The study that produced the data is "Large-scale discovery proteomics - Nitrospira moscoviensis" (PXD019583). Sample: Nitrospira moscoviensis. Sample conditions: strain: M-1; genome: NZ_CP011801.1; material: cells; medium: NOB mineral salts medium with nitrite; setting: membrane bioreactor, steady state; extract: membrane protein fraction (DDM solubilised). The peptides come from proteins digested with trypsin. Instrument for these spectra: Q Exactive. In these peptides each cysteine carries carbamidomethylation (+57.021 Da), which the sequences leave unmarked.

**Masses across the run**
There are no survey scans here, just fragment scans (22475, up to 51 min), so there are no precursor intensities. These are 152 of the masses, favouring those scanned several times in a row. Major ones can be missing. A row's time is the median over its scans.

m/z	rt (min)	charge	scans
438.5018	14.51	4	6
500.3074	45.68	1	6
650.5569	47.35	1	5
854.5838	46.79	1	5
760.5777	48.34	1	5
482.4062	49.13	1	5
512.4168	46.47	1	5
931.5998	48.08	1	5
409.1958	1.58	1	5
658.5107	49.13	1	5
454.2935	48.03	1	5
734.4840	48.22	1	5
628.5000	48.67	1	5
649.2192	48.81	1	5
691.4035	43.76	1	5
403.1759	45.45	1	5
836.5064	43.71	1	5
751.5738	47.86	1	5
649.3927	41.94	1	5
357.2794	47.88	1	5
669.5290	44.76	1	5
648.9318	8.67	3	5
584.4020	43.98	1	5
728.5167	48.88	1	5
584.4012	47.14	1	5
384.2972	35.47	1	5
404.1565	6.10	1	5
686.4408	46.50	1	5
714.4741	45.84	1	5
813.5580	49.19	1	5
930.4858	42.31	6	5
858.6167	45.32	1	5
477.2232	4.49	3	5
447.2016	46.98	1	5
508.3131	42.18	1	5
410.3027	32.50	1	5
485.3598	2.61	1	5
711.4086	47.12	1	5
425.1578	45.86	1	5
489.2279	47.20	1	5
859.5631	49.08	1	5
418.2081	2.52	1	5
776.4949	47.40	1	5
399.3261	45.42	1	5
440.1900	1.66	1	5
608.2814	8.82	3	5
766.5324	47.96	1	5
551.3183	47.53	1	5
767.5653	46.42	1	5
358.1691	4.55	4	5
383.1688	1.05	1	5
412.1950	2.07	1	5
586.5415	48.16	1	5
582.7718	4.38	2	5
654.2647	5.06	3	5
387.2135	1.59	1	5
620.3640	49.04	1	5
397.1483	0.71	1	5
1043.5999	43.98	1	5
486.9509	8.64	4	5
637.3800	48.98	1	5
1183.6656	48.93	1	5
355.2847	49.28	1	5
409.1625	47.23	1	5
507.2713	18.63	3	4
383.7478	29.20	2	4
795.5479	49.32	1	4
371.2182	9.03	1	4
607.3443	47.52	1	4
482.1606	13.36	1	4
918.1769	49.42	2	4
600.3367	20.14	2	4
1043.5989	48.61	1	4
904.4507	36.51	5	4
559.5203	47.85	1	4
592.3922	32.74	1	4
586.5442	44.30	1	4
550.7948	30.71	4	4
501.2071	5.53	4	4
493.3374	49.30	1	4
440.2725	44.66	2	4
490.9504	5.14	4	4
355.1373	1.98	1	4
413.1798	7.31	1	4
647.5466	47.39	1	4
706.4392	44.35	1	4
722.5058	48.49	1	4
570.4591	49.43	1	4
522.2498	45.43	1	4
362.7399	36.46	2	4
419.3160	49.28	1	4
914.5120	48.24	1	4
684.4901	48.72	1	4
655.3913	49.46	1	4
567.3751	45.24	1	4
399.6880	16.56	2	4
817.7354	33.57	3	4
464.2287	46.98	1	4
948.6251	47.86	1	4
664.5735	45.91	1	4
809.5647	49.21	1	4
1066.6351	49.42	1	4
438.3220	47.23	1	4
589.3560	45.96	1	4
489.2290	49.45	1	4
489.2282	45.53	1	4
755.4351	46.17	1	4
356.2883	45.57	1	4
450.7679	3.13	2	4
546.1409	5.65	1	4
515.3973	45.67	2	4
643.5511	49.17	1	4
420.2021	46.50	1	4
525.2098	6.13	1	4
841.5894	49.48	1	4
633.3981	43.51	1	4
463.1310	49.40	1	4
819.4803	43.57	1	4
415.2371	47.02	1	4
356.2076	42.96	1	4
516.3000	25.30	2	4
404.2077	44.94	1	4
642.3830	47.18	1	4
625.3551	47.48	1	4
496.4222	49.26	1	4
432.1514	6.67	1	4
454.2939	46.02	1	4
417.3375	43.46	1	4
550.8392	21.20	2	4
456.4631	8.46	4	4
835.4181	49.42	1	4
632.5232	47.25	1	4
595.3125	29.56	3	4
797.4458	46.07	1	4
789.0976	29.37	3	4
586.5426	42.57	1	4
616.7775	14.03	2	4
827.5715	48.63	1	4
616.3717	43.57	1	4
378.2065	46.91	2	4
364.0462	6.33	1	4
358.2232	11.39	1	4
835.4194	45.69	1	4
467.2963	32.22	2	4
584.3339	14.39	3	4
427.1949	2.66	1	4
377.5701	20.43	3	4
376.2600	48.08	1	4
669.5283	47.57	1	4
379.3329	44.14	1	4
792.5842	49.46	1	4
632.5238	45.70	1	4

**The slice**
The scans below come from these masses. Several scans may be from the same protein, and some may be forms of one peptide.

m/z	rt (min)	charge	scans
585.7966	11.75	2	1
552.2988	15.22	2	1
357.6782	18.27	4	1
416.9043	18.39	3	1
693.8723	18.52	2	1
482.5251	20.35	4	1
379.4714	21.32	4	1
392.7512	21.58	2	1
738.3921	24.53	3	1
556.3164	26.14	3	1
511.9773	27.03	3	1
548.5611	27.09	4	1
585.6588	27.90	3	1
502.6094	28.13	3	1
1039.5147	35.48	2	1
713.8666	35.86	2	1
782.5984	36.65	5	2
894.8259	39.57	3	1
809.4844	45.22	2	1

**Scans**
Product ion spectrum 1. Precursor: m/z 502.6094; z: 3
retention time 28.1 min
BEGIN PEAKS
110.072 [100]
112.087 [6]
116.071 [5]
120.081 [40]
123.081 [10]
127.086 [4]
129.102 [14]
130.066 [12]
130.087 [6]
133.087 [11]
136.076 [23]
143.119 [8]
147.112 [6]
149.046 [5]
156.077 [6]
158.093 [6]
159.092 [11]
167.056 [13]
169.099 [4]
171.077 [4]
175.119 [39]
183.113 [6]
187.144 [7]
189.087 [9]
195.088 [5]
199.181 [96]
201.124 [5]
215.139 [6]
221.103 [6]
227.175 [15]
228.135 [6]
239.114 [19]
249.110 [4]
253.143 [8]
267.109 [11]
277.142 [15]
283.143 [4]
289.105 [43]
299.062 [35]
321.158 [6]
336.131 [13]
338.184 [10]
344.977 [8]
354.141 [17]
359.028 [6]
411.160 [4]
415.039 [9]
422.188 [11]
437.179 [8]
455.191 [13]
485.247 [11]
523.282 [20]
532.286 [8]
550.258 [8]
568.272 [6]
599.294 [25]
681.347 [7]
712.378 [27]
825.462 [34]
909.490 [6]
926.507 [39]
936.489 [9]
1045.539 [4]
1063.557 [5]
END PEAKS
Top hit: LISEHTLLNFYR, probability 0.99
Matched peaks:
mz,ion
110.072,H immonium
199.181,a2
120.081,F immonium
175.119,y1
926.507,y7
825.462,y6
712.378,y5
599.294,y4
136.076,Y immonium
523.282,y8-H2O 2+
239.114,internal-HT
354.141,internal-SEH
227.175,b2
336.131,internal-SEH-H2O
455.191,internal-SEHT
485.247,y3
267.109,internal-EH
338.184,y2
532.286,y8 2+
681.347,b6
187.144,internal-TL-CO
158.093,y1-NH3
221.103,internal-HT-H2O
321.158,y2-NH3
909.490,y7-NH3
112.087,R-NH3 immonium
228.135,internal-LN
183.113,internal-IS-H2O
215.139,internal-TL
1063.557,y8
201.124,internal-IS
1045.539,y8-H2O

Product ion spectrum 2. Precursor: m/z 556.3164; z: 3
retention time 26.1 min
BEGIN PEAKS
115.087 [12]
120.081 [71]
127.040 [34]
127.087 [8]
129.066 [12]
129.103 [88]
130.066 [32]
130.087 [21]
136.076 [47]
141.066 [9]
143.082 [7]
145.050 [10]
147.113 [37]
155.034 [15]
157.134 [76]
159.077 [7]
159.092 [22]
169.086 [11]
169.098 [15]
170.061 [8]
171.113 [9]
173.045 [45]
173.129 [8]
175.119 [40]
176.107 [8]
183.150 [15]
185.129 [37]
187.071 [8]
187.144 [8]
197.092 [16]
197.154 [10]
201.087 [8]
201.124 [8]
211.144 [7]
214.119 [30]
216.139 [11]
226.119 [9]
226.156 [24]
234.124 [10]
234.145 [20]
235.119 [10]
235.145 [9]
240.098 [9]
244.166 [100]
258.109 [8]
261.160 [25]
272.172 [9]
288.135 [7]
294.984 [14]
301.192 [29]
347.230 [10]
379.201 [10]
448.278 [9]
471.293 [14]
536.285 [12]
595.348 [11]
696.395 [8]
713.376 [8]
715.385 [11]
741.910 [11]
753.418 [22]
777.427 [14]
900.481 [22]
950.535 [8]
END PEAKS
Top hit: LAEQQLRLPWSTPK, probability 0.90
Matched peaks:
mz,ion
244.166,y2
129.103,y1-H2O
157.134,a2
185.129,b2
147.113,y1
226.156,y2-H2O
159.092,W immonium
130.087,y1-NH3
777.427,y13 2+
715.385,y6
741.910,y12 2+

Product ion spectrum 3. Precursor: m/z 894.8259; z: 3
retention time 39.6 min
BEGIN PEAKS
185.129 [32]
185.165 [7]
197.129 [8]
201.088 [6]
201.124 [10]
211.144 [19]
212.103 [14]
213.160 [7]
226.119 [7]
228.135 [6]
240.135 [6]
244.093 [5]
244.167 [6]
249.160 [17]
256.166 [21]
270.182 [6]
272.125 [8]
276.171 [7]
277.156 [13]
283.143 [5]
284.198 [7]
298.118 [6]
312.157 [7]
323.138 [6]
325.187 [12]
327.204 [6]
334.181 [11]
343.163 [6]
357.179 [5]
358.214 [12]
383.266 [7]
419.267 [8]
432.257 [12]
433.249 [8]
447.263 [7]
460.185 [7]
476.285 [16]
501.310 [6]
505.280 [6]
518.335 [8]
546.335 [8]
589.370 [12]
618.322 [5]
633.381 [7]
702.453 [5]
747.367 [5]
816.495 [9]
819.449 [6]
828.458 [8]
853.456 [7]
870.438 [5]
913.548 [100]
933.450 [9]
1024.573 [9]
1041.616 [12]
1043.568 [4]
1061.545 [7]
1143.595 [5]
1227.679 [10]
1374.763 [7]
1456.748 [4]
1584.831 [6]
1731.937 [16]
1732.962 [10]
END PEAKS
Top hit: ALAAEYGFKPLFFWQPNLLSLTR, probability 0.99
Matched peaks:
mz,ion
913.548,y8
185.129,b2
256.166,b3
211.144,internal-PL
476.285,y4
212.103,internal-PN
358.214,internal-PLF
1041.616,y9
589.370,y5
325.187,internal-PNL
201.124,internal-LS
1227.679,y10
1024.573,y9-NH3
816.495,y7
272.125,internal-AAE
1374.763,y11
226.119,internal-QP
276.171,y2
327.204,b4
228.135,internal-NL
505.280,internal-PLFF
201.088,internal-AE
702.453,y6

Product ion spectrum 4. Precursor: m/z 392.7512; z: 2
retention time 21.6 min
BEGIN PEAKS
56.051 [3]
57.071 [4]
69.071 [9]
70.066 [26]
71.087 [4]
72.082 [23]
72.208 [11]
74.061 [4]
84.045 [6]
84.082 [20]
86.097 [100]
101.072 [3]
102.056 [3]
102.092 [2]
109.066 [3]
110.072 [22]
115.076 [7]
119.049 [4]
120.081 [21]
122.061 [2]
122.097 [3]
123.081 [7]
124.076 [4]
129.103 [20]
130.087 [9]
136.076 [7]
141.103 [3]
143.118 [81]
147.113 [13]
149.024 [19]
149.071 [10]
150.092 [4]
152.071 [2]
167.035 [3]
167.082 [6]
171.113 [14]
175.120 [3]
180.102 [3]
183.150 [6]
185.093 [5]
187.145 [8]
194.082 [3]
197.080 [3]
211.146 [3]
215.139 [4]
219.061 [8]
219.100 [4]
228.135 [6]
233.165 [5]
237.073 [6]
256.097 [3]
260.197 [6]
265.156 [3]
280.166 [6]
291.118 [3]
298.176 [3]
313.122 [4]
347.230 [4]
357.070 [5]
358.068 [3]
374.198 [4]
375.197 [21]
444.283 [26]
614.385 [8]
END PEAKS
Top hit: GLGIPSLK, probability 0.99
Matched peaks:
mz,ion
86.097,L/I immonium
143.118,a2
444.283,y4
70.066,P immonium
129.103,y1-H2O
84.082,K-NH3 immonium
171.113,b2
147.113,y1
130.087,y1-NH3
614.385,y6
228.135,b3
280.166,internal-IPS-H2O
167.082,internal-PS-H2O
183.150,internal-IP-CO
260.197,y2
185.093,internal-PS
347.230,y3
298.176,internal-IPS
211.146,internal-IP

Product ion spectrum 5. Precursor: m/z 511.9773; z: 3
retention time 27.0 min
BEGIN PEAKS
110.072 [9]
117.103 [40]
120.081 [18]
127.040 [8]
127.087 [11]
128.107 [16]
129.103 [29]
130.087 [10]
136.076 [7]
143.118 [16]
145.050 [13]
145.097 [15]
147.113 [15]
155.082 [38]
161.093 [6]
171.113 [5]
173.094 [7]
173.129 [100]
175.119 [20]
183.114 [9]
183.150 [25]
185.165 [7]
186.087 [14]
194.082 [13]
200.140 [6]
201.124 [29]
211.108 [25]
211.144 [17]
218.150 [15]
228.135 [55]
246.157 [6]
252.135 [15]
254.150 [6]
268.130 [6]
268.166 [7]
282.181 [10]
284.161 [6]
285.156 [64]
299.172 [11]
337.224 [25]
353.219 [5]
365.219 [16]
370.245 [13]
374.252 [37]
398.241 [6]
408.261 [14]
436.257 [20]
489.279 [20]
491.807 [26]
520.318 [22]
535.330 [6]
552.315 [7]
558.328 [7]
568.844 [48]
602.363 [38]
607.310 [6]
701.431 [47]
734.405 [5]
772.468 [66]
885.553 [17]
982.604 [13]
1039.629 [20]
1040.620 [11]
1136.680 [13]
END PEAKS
Top hit: VQGIPGPLAVLDKAR, probability 0.99
Matched peaks:
mz,ion
772.468,y7
285.156,b3
228.135,b2
568.844,y11 2+
701.431,y6
602.363,y5
155.082,internal-PG
374.252,y3
491.807,y9 2+
211.108,b2-NH3
183.150,internal-IP-CO
520.318,y10 2+
175.119,y1
436.257,internal-PGPLA
1039.629,y10
489.279,y4
885.553,y8
211.144,internal-IP
365.219,internal-IPGP
143.118,internal-GI-CO
252.135,internal-PGP
186.087,internal-QG
982.604,y9
370.245,a4
1136.680,y11
127.087,internal-PG-CO
299.172,internal-QGI
282.181,internal-PLA
268.166,internal-GIP
552.315,b6
246.157,y2
200.140,a2
398.241,b4
268.130,b3-NH3
171.113,internal-GI

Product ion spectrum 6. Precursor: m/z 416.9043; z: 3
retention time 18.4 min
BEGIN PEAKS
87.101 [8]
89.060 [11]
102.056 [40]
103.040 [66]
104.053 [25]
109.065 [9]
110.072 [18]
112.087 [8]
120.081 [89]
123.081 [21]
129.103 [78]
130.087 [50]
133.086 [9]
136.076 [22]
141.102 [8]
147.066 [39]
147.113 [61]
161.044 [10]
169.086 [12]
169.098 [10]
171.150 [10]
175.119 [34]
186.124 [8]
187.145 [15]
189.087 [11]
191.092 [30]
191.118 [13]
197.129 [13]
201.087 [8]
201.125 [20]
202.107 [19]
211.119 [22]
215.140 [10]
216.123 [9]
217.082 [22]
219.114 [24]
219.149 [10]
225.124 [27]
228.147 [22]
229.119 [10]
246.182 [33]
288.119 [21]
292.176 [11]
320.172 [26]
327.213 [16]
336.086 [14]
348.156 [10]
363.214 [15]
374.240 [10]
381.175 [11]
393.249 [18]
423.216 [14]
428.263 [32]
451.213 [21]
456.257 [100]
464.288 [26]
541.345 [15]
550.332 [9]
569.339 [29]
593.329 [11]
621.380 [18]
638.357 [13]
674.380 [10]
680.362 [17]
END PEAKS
Top hit: ARVELSEAFVK, probability 0.99
Matched peaks:
mz,ion
456.257,b4
120.081,F immonium
129.103,y1-H2O
147.113,y1
130.087,y1-NH3
102.056,E immonium
246.182,y2
428.263,a4
569.339,b5
464.288,y4
228.147,b2
211.119,b2-NH3
288.119,internal-SEA
393.249,y3
680.362,y6
327.213,b3
541.345,a5
197.129,y3 2+
638.357,b6-H2O
593.329,y5
348.156,internal-EAF
112.087,R-NH3 immonium

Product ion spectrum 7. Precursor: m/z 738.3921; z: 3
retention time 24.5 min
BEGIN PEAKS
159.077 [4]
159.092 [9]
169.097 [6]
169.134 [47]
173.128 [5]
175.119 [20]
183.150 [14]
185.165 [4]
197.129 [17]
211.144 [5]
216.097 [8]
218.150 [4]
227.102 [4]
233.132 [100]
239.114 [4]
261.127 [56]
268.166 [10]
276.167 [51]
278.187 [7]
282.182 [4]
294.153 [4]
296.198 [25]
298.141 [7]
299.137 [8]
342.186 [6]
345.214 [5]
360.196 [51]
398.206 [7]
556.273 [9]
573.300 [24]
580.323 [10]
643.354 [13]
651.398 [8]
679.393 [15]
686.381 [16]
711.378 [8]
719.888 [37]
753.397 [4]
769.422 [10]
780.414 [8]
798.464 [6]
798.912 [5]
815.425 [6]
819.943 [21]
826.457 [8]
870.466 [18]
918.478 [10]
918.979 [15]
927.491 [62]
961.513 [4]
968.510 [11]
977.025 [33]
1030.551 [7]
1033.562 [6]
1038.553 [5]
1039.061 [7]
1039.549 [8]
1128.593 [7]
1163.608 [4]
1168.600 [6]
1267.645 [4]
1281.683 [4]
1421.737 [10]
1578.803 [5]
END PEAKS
Top hit: M[+15.9949]LVNTTVPGRAEIEIPAETR, probability 0.99
Matched peaks:
mz,ion
233.132,a2
927.491,y17 2+
261.127,b2
276.167,y2
360.196,b3
719.888,y13 2+
977.025,y18 2+
296.198,b3-CH4SO
573.300,y5
819.943,y15 2+
175.119,y1
870.466,y16 2+
197.129,b2-CH4SO
686.381,y6
918.979,y17-NH3 2+
183.150,internal-IP-CO
968.510,y18-NH3 2+
1421.737,y13-NH3
769.422,y14 2+
918.478,y17-H2O 2+
556.273,y5-NH3
1039.549,y9-H2O
216.097,internal-NT
711.378,y13-NH3 2+
298.141,internal-PAE
1128.593,y10
342.186,b3-H2O
1033.562,y19 2+
815.425,y7
169.097,internal-PA
211.144,internal-IP
282.182,internal-IPA
1267.645,b12-H2O

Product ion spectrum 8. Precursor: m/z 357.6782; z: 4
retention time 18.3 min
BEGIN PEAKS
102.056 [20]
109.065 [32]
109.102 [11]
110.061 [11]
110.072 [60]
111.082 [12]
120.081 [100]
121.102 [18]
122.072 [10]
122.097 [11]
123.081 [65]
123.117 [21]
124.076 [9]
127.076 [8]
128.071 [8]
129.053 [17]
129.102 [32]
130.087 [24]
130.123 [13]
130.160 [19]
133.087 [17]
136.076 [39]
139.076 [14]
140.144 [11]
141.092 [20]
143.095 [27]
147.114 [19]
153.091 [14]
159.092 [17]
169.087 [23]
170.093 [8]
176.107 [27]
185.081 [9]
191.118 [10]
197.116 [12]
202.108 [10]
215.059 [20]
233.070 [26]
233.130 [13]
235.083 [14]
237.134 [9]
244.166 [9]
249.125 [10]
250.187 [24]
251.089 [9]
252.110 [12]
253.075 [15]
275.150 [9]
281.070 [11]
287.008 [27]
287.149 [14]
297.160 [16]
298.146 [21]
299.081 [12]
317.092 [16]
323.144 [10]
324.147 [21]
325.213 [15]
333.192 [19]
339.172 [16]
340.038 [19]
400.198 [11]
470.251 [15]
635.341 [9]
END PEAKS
Top hit: ANHFEPYVHWK, probability 0.90
Matched peaks:
mz,ion
120.081,F immonium
110.072,H immonium
136.076,Y immonium
129.102,y1-H2O
130.087,y1-NH3
102.056,E immonium
147.114,y1
333.192,y2
159.092,W immonium
470.251,y3
400.198,internal-YVH
323.144,b3

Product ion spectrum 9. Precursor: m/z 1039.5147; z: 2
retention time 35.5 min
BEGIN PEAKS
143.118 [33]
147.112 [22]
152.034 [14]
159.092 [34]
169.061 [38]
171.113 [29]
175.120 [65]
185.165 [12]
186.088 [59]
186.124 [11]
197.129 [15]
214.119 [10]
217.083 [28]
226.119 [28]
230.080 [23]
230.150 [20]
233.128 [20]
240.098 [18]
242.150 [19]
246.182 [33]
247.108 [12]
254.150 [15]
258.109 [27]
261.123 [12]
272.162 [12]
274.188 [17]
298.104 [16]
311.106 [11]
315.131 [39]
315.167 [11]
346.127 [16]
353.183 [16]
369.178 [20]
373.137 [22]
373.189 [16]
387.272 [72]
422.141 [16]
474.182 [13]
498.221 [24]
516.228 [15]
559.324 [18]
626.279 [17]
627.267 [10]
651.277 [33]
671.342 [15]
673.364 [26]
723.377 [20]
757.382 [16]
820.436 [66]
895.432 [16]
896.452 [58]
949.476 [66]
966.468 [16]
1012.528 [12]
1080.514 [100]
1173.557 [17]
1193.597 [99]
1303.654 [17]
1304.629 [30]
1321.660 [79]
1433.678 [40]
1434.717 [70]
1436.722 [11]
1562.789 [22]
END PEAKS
Top hit: GLTDEQLQLMEFNGDIVR, probability 0.99
Matched peaks:
mz,ion
1080.514,y9
1193.597,y10
1321.660,y11
387.272,y3
820.436,y7
949.476,y8
175.120,y1
143.118,a2
1304.629,y11-NH3
171.113,b2
217.083,internal-TD
258.109,internal-EQ
673.364,y6
498.221,b5-H2O
373.137,internal-DEQ
1562.789,y13
369.178,b4-H2O
242.150,internal-QL
240.098,internal-EQ-H2O
559.324,y5
1303.654,y11-H2O
274.188,y2
626.279,b6-H2O
895.432,y15-NH3 2+
757.382,b7
346.127,internal-TDE
373.189,internal-QLM
516.228,b5
254.150,b3-H2O
474.182,internal-TDEQ
272.162,b3
627.267,b6-NH3

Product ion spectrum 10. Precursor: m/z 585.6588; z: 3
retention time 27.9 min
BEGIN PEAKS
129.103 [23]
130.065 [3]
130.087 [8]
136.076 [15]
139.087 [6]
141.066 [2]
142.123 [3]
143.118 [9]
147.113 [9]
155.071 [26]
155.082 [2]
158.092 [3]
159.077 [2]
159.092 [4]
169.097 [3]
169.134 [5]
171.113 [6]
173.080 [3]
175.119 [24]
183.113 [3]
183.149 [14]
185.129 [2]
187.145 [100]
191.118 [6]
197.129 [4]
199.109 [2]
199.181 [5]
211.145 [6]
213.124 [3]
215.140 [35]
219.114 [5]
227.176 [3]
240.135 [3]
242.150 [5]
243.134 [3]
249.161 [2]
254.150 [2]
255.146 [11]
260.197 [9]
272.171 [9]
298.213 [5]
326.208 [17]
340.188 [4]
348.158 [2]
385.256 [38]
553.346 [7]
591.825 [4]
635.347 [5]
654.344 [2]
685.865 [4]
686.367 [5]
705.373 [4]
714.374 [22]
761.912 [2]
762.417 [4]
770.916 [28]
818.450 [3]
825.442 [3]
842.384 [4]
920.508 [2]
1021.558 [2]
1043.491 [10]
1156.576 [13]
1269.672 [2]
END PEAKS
Top hit: TLLGTSSGPVRWDLPR, probability 0.99
Matched peaks:
mz,ion
187.145,a2
385.256,y3
215.140,b2
770.916,y14 2+
175.119,y1
714.374,y13 2+
183.149,internal-LP-CO
255.146,y2-NH3
272.171,y2
143.118,internal-LG-CO
211.145,internal-LP
171.113,internal-LG
635.347,y11 2+
686.367,y5
199.181,internal-LL-CO
685.865,b13 2+
159.092,W immonium
705.373,y13-H2O 2+
591.825,y10 2+
197.129,b2-H2O
762.417,y14-H2O 2+ isotope
818.450,y15-H2O 2+
158.092,y1-NH3
227.176,internal-LL
825.442,y6-NH3
155.082,internal-GP
1269.672,y11
1021.558,y8-NH3
159.077,internal-GT
254.150,internal-GPV
761.912,y14-H2O 2+
141.066,internal-GT-H2O

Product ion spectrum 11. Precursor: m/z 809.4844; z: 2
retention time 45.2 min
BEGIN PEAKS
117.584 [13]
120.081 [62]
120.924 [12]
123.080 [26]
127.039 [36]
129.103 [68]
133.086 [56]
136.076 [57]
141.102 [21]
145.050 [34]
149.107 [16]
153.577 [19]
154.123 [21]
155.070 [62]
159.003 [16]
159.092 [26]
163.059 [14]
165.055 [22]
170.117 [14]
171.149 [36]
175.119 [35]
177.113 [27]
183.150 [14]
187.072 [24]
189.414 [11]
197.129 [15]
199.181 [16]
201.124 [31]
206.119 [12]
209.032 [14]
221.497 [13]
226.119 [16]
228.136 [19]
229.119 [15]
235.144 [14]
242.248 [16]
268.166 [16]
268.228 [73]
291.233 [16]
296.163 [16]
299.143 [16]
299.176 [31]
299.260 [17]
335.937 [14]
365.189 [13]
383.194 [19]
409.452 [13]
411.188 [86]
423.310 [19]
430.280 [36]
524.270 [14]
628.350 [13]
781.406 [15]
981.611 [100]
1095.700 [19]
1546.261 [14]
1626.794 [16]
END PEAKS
Top hit: [-17.0265]-QLADILPLLLDAIAR, probability 0.90
Matched peaks:
mz,ion
981.611,y9
411.188,b4
430.280,y4
175.119,y1
383.194,a4
268.166,a3
296.163,b3
197.129,a2
524.270,b5

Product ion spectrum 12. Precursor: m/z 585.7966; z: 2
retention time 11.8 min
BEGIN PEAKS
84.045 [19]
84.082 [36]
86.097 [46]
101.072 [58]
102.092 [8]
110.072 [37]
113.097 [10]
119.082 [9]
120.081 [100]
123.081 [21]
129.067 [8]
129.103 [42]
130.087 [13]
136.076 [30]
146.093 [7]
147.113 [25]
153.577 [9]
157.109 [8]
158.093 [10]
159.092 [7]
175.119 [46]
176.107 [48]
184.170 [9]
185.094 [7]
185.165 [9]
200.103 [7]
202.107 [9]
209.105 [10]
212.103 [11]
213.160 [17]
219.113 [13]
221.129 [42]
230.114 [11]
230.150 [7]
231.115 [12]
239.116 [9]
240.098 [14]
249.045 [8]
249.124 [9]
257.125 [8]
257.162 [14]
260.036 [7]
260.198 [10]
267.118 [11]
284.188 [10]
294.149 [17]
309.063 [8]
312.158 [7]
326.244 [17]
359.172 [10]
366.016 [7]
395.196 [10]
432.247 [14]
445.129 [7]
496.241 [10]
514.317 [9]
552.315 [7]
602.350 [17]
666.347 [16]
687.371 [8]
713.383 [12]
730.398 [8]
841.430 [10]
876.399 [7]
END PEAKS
Top hit: FTQQGLTTM[+15.9949]K, probability 0.99
Matched peaks:
mz,ion
120.081,F immonium
101.072,Q immonium
86.097,L/I immonium
129.103,y1-H2O
221.129,a2
84.082,K-NH3 immonium
147.113,y1
84.045,Q-NH3 immonium
294.149,y2
602.350,y6-CH4SO
666.347,y6
432.247,y4-CH4SO
130.087,y1-NH3
231.115,b2-H2O
359.172,b3-H2O
496.241,y4
395.196,y3
249.124,b2
230.150,y2-CH4SO

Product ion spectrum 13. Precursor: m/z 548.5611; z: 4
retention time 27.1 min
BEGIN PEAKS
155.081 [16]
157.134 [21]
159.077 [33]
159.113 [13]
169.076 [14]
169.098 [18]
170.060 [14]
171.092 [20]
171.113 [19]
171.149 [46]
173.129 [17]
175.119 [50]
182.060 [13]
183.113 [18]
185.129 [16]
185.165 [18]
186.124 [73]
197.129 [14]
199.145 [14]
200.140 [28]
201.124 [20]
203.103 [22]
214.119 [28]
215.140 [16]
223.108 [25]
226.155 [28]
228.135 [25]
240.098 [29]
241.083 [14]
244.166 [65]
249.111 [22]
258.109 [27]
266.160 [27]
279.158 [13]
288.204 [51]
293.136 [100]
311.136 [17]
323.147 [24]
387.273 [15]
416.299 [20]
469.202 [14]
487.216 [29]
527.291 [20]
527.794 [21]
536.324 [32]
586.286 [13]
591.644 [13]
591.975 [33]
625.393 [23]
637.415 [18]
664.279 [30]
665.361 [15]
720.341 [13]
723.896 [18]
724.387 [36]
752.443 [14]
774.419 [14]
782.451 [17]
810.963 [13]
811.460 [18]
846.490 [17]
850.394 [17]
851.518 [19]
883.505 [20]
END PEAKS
Top hit: SAEQAVQEVALTLVDKHKPK, probability 0.90
Matched peaks:
mz,ion
244.166,y2
159.077,b2
487.216,b5
226.155,y2-H2O
625.393,y11 2+
851.518,y7
637.415,y5
752.443,y6
469.202,b5-H2O
586.286,b6

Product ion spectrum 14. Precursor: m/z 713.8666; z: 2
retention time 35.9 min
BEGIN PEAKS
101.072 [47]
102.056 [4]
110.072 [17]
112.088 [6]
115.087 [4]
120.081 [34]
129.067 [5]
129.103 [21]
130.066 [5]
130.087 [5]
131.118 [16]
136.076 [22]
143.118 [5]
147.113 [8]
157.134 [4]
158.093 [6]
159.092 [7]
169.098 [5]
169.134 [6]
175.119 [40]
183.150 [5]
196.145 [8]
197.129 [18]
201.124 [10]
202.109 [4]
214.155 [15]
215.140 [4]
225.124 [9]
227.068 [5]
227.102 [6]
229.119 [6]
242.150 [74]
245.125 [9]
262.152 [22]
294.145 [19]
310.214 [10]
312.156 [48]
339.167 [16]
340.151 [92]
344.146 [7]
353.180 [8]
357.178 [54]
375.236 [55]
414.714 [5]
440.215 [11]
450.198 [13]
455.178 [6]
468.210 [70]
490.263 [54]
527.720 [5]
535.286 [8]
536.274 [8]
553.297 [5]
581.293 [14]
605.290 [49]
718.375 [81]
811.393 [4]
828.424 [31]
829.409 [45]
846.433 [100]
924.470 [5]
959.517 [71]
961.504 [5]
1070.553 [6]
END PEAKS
Top hit: [-17.0265]-QDLQIQLDDLSR, probability 0.99
Matched peaks:
mz,ion
846.433,y7
340.151,b3
718.375,y6
242.150,internal-LQ
959.517,y8
468.210,b4
375.236,y3
357.178,internal-DLQ
490.263,y4
605.290,y5
312.156,a3
101.072,Q immonium
829.409,y7-NH3
175.119,y1
828.424,y7-H2O
262.152,y2
214.155,internal-LQ-CO
581.293,b5
450.198,b4-H2O
440.215,a4
201.124,internal-LS
245.125,y2-NH3
535.286,y9-H2O 2+
344.146,internal-LDD
158.093,y1-NH3
1070.553,y9-NH3
112.088,R-NH3 immonium
229.119,internal-DL
553.297,a5
227.068,b2
414.714,y7-H2O 2+

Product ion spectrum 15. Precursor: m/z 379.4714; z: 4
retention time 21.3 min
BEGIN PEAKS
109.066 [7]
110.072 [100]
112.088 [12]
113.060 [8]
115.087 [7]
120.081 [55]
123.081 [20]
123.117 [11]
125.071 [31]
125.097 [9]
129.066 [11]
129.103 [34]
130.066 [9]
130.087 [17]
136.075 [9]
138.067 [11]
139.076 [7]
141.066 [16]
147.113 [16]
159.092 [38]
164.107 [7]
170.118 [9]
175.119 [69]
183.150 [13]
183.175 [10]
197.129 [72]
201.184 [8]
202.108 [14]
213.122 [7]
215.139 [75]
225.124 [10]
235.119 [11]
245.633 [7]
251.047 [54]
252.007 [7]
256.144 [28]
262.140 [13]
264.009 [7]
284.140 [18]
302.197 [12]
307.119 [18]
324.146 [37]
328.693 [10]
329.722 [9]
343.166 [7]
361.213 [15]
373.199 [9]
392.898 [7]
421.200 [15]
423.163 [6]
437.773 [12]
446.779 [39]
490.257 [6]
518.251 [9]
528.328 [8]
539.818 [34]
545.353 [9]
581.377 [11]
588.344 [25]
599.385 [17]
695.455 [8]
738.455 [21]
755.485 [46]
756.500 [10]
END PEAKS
Top hit: ELPPWHPLTIRR, probability 0.99
Matched peaks:
mz,ion
110.072,H immonium
215.139,a2
175.119,y1
755.485,y6
446.779,y7 2+
159.092,W immonium
539.818,y8 2+
588.344,y9 2+
421.200,internal-PWH
437.773,y7-H2O 2+
112.088,R-NH3 immonium
581.377,internal-PLTIR
225.124,b2-H2O
329.722,y5 2+
518.251,internal-PPWH
545.353,y4
528.328,y4-NH3

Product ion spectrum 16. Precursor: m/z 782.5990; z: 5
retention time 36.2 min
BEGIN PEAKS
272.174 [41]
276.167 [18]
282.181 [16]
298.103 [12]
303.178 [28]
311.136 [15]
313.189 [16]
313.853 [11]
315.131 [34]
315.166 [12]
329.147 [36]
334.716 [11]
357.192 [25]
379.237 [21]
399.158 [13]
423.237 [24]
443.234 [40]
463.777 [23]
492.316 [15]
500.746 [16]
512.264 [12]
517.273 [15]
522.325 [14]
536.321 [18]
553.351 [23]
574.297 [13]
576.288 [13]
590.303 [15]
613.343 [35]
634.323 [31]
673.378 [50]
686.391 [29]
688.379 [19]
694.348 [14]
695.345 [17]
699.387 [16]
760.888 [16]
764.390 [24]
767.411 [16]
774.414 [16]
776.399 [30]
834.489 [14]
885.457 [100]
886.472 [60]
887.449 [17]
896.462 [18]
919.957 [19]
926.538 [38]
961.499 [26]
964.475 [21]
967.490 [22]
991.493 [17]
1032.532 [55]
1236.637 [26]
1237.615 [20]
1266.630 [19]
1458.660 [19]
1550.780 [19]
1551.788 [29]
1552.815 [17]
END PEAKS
Top hit: VAWLSFKEIGVM[+15.9949]PEHPGPPPENNQGFFPDHLFTR isolated at M+2, probability 0.75; or VAWLSFKEIGVM[+15.9949]PEHPGPPPEN[+0.9840]NQGFFPDHLFTR isolated at M+1, probability 0.05; or VAWLSFKEIGVM[+15.9949]PEHPGPPPENN[+0.9840]QGFFPDHLFTR isolated at M+1, probability 0.05
Deamidation and a 13C precursor both add about 1 Da.
Matched peaks for the first candidate:
mz,ion
885.457,y7
1032.532,y8
673.378,y5
443.234,y7 2+
1236.637,y10
961.499,b8
357.192,b3
423.237,y3
276.167,y2
536.321,y4
590.303,y9 2+

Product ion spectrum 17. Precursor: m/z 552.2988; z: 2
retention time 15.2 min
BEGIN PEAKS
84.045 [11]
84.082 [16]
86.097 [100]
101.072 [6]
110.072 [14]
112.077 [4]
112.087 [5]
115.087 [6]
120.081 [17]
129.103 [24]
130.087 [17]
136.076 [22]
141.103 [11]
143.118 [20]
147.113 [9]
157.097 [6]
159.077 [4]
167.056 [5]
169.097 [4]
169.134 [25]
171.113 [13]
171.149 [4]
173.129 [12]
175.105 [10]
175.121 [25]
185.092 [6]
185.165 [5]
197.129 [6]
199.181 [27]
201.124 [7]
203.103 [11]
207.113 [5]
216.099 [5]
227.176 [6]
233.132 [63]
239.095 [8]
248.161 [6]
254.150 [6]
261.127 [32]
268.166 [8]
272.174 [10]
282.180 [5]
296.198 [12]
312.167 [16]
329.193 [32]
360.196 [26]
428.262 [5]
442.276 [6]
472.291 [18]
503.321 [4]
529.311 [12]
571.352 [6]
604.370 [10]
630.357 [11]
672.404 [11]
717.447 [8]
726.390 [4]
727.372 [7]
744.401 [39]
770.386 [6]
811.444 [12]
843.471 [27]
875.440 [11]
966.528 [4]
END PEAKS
Against scan 7, this peptide measures about 1109.57 Da lighter. The peaks in common include scan 7's b2, b3 and y1.
Top hit: M[+15.9949]LVNTTVPGR, probability 0.99
Matched peaks:
mz,ion
86.097,L/I immonium
233.132,a2
744.401,y7
329.193,y3
261.127,b2
843.471,y8
360.196,b3
175.121,y1
312.167,y3-NH3
296.198,b3-CH4SO
529.311,y5
173.129,internal-TV-CO
203.103,internal-TT
630.357,y6
727.372,y7-NH3
201.124,internal-TV
197.129,b2-CH4SO
254.150,internal-VPG
185.092,internal-TT-H2O
428.262,y4
112.087,R-NH3 immonium
216.099,internal-NT
726.390,y7-H2O

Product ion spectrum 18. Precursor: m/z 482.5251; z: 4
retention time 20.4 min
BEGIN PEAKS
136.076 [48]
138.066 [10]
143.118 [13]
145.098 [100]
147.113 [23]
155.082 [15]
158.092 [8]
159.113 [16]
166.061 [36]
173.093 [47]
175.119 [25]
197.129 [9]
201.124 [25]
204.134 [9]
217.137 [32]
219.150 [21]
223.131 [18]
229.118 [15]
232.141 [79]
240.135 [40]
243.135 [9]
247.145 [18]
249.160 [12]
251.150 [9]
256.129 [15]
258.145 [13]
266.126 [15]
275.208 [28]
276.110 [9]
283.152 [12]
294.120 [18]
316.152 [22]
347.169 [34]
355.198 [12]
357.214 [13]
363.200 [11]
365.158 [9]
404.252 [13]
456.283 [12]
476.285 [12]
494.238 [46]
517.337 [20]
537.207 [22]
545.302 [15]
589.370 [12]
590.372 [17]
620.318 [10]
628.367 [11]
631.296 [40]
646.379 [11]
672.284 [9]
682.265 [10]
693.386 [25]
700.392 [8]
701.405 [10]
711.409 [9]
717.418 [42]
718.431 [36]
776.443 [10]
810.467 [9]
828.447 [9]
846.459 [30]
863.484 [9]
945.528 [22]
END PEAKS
Top hit: TAVEKVPGTVVEAELEKK, probability 0.99
Matched peaks:
mz,ion
145.098,a2
173.093,b2
717.418,y6
240.135,internal-GTV-H2O
846.459,y7
275.208,y2
147.113,y1
945.528,y8
517.337,y4
155.082,b2-H2O
256.129,internal-PGT
357.214,internal-VEK
258.145,internal-GTV
404.252,y3
355.198,internal-VPGT
456.283,internal-VEKV
628.367,b6
646.379,y5
828.447,y7-H2O
700.392,y6-NH3

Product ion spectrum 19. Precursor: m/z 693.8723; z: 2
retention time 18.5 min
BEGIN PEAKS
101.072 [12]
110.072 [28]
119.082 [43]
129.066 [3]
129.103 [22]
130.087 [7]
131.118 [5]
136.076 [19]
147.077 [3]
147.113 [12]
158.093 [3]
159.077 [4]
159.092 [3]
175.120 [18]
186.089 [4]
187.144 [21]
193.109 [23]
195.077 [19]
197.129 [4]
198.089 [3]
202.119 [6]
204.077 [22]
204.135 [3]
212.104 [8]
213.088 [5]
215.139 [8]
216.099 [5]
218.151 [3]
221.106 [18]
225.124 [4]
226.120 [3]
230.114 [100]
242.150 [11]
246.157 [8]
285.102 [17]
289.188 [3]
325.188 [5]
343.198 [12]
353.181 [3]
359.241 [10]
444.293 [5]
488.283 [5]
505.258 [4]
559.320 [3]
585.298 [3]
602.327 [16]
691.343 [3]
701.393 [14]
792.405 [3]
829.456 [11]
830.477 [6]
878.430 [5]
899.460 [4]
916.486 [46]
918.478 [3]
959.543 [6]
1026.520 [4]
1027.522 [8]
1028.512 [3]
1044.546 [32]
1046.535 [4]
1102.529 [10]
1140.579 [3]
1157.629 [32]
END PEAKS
Top hit: TQLQSQVNELAR, probability 0.99
Matched peaks:
mz,ion
230.114,b2
916.486,y8
1044.546,y9
1157.629,y10
175.120,y1
602.327,y5
701.393,y6
101.072,Q immonium
343.198,b3
829.456,y7
242.150,internal-QL
359.241,y3
212.104,b2-H2O
1027.522,y9-NH3
246.157,y2
202.119,a2
488.283,y4
216.099,internal-QS
325.188,b3-H2O
213.088,b2-NH3
899.460,b8
158.093,y1-NH3
1028.512,b9
585.298,y5-NH3
198.089,internal-QS-H2O
Apparently also in the isolation window: HM[+15.9949]PAGWWTDAAK, 2+, precursor 693.82. Ions: y1 147.113, y2 218.151, b2 285.102, y3 289.188, y5 505.258, y6 691.343, y10 1102.529

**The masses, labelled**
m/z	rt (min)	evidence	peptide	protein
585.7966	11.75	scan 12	FTQQGLTTM[+15.9949]K	GYD family protein (A0A0K2G7B1)
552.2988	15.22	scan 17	M[+15.9949]LVNTTVPGR	nrtB
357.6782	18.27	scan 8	ANHFEPYVHWK	SGNH hydrolase-type esterase domain-containing protein (A0A0K2G773)
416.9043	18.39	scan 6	ARVELSEAFVK	nrtB
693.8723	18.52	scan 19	TQLQSQVNELAR	Putative Murein lipoprotein (Modular protein) (A0A0K2GBY7)
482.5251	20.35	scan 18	TAVEKVPGTVVEAELEKK	PepSY domain-containing protein (A0A0K2GGR9)
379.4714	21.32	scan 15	ELPPWHPLTIRR	TniQ domain-containing protein (A0A0K2G7H6)
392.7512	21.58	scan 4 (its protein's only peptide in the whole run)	GLGIPSLK	dnaJ (rests on one peptide)
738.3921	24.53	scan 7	M[+15.9949]LVNTTVPGRAEIEIPAETR	nrtB
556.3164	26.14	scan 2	LAEQQLRLPWSTPK	TniQ domain-containing protein (A0A0K2G7H6)
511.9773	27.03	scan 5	VQGIPGPLAVLDKAR	nrtB
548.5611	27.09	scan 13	SAEQAVQEVALTLVDKHKPK	TniQ domain-containing protein (A0A0K2G7H6)
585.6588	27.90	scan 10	TLLGTSSGPVRWDLPR	TniQ domain-containing protein (A0A0K2G7H6)
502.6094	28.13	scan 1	LISEHTLLNFYR	TniQ domain-containing protein (A0A0K2G7H6)
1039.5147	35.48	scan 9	GLTDEQLQLMEFNGDIVR	nrtB
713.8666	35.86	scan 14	[-17.0265]-QDLQIQLDDLSR	Putative Murein lipoprotein (Modular protein) (A0A0K2GBY7)
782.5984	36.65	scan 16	VAWLSFKEIGVM[+15.9949]PEHPGPPPENNQGFFPDHLFTR isolated at M+2 (uncertain)	TniQ domain-containing protein (A0A0K2G7H6)
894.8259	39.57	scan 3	ALAAEYGFKPLFFWQPNLLSLTR	SGNH hydrolase-type esterase domain-containing protein (A0A0K2G773)
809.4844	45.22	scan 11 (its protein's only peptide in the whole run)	[-17.0265]-QLADILPLLLDAIAR	glnEb (rests on one peptide)

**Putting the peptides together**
- Scans 1, 2, 10, 13, 15 and 16: 6 peptides of TniQ domain-containing protein (NITMOv2_0117, A0A0K2G7H6). These scans cover residues 40-55, 63-86, 183-202, 237-250 and 291-324 of its 378 residues.
- Scans 3 and 8: 2 peptides of SGNH hydrolase-type esterase domain-containing protein (NITMOv2_0347, A0A0K2G773). These scans cover residues 79-89 and 280-302 of its 397 residues.
- Scans 5, 6, 7, 9 and 17: 5 peptides of Nitrate ABC transporter, integral membrane subunit (Modular protein) (nrtB, A0A0K2G9T2). These scans cover residues 1-20, 67-84 and 99-122 of its 325 residues.
- Scans 14 and 19: 2 peptides of Putative Murein lipoprotein (Modular protein) (NITMOv2_2049, A0A0K2GBY7). These scans cover residues 52-63 and 66-77 of its 135 residues.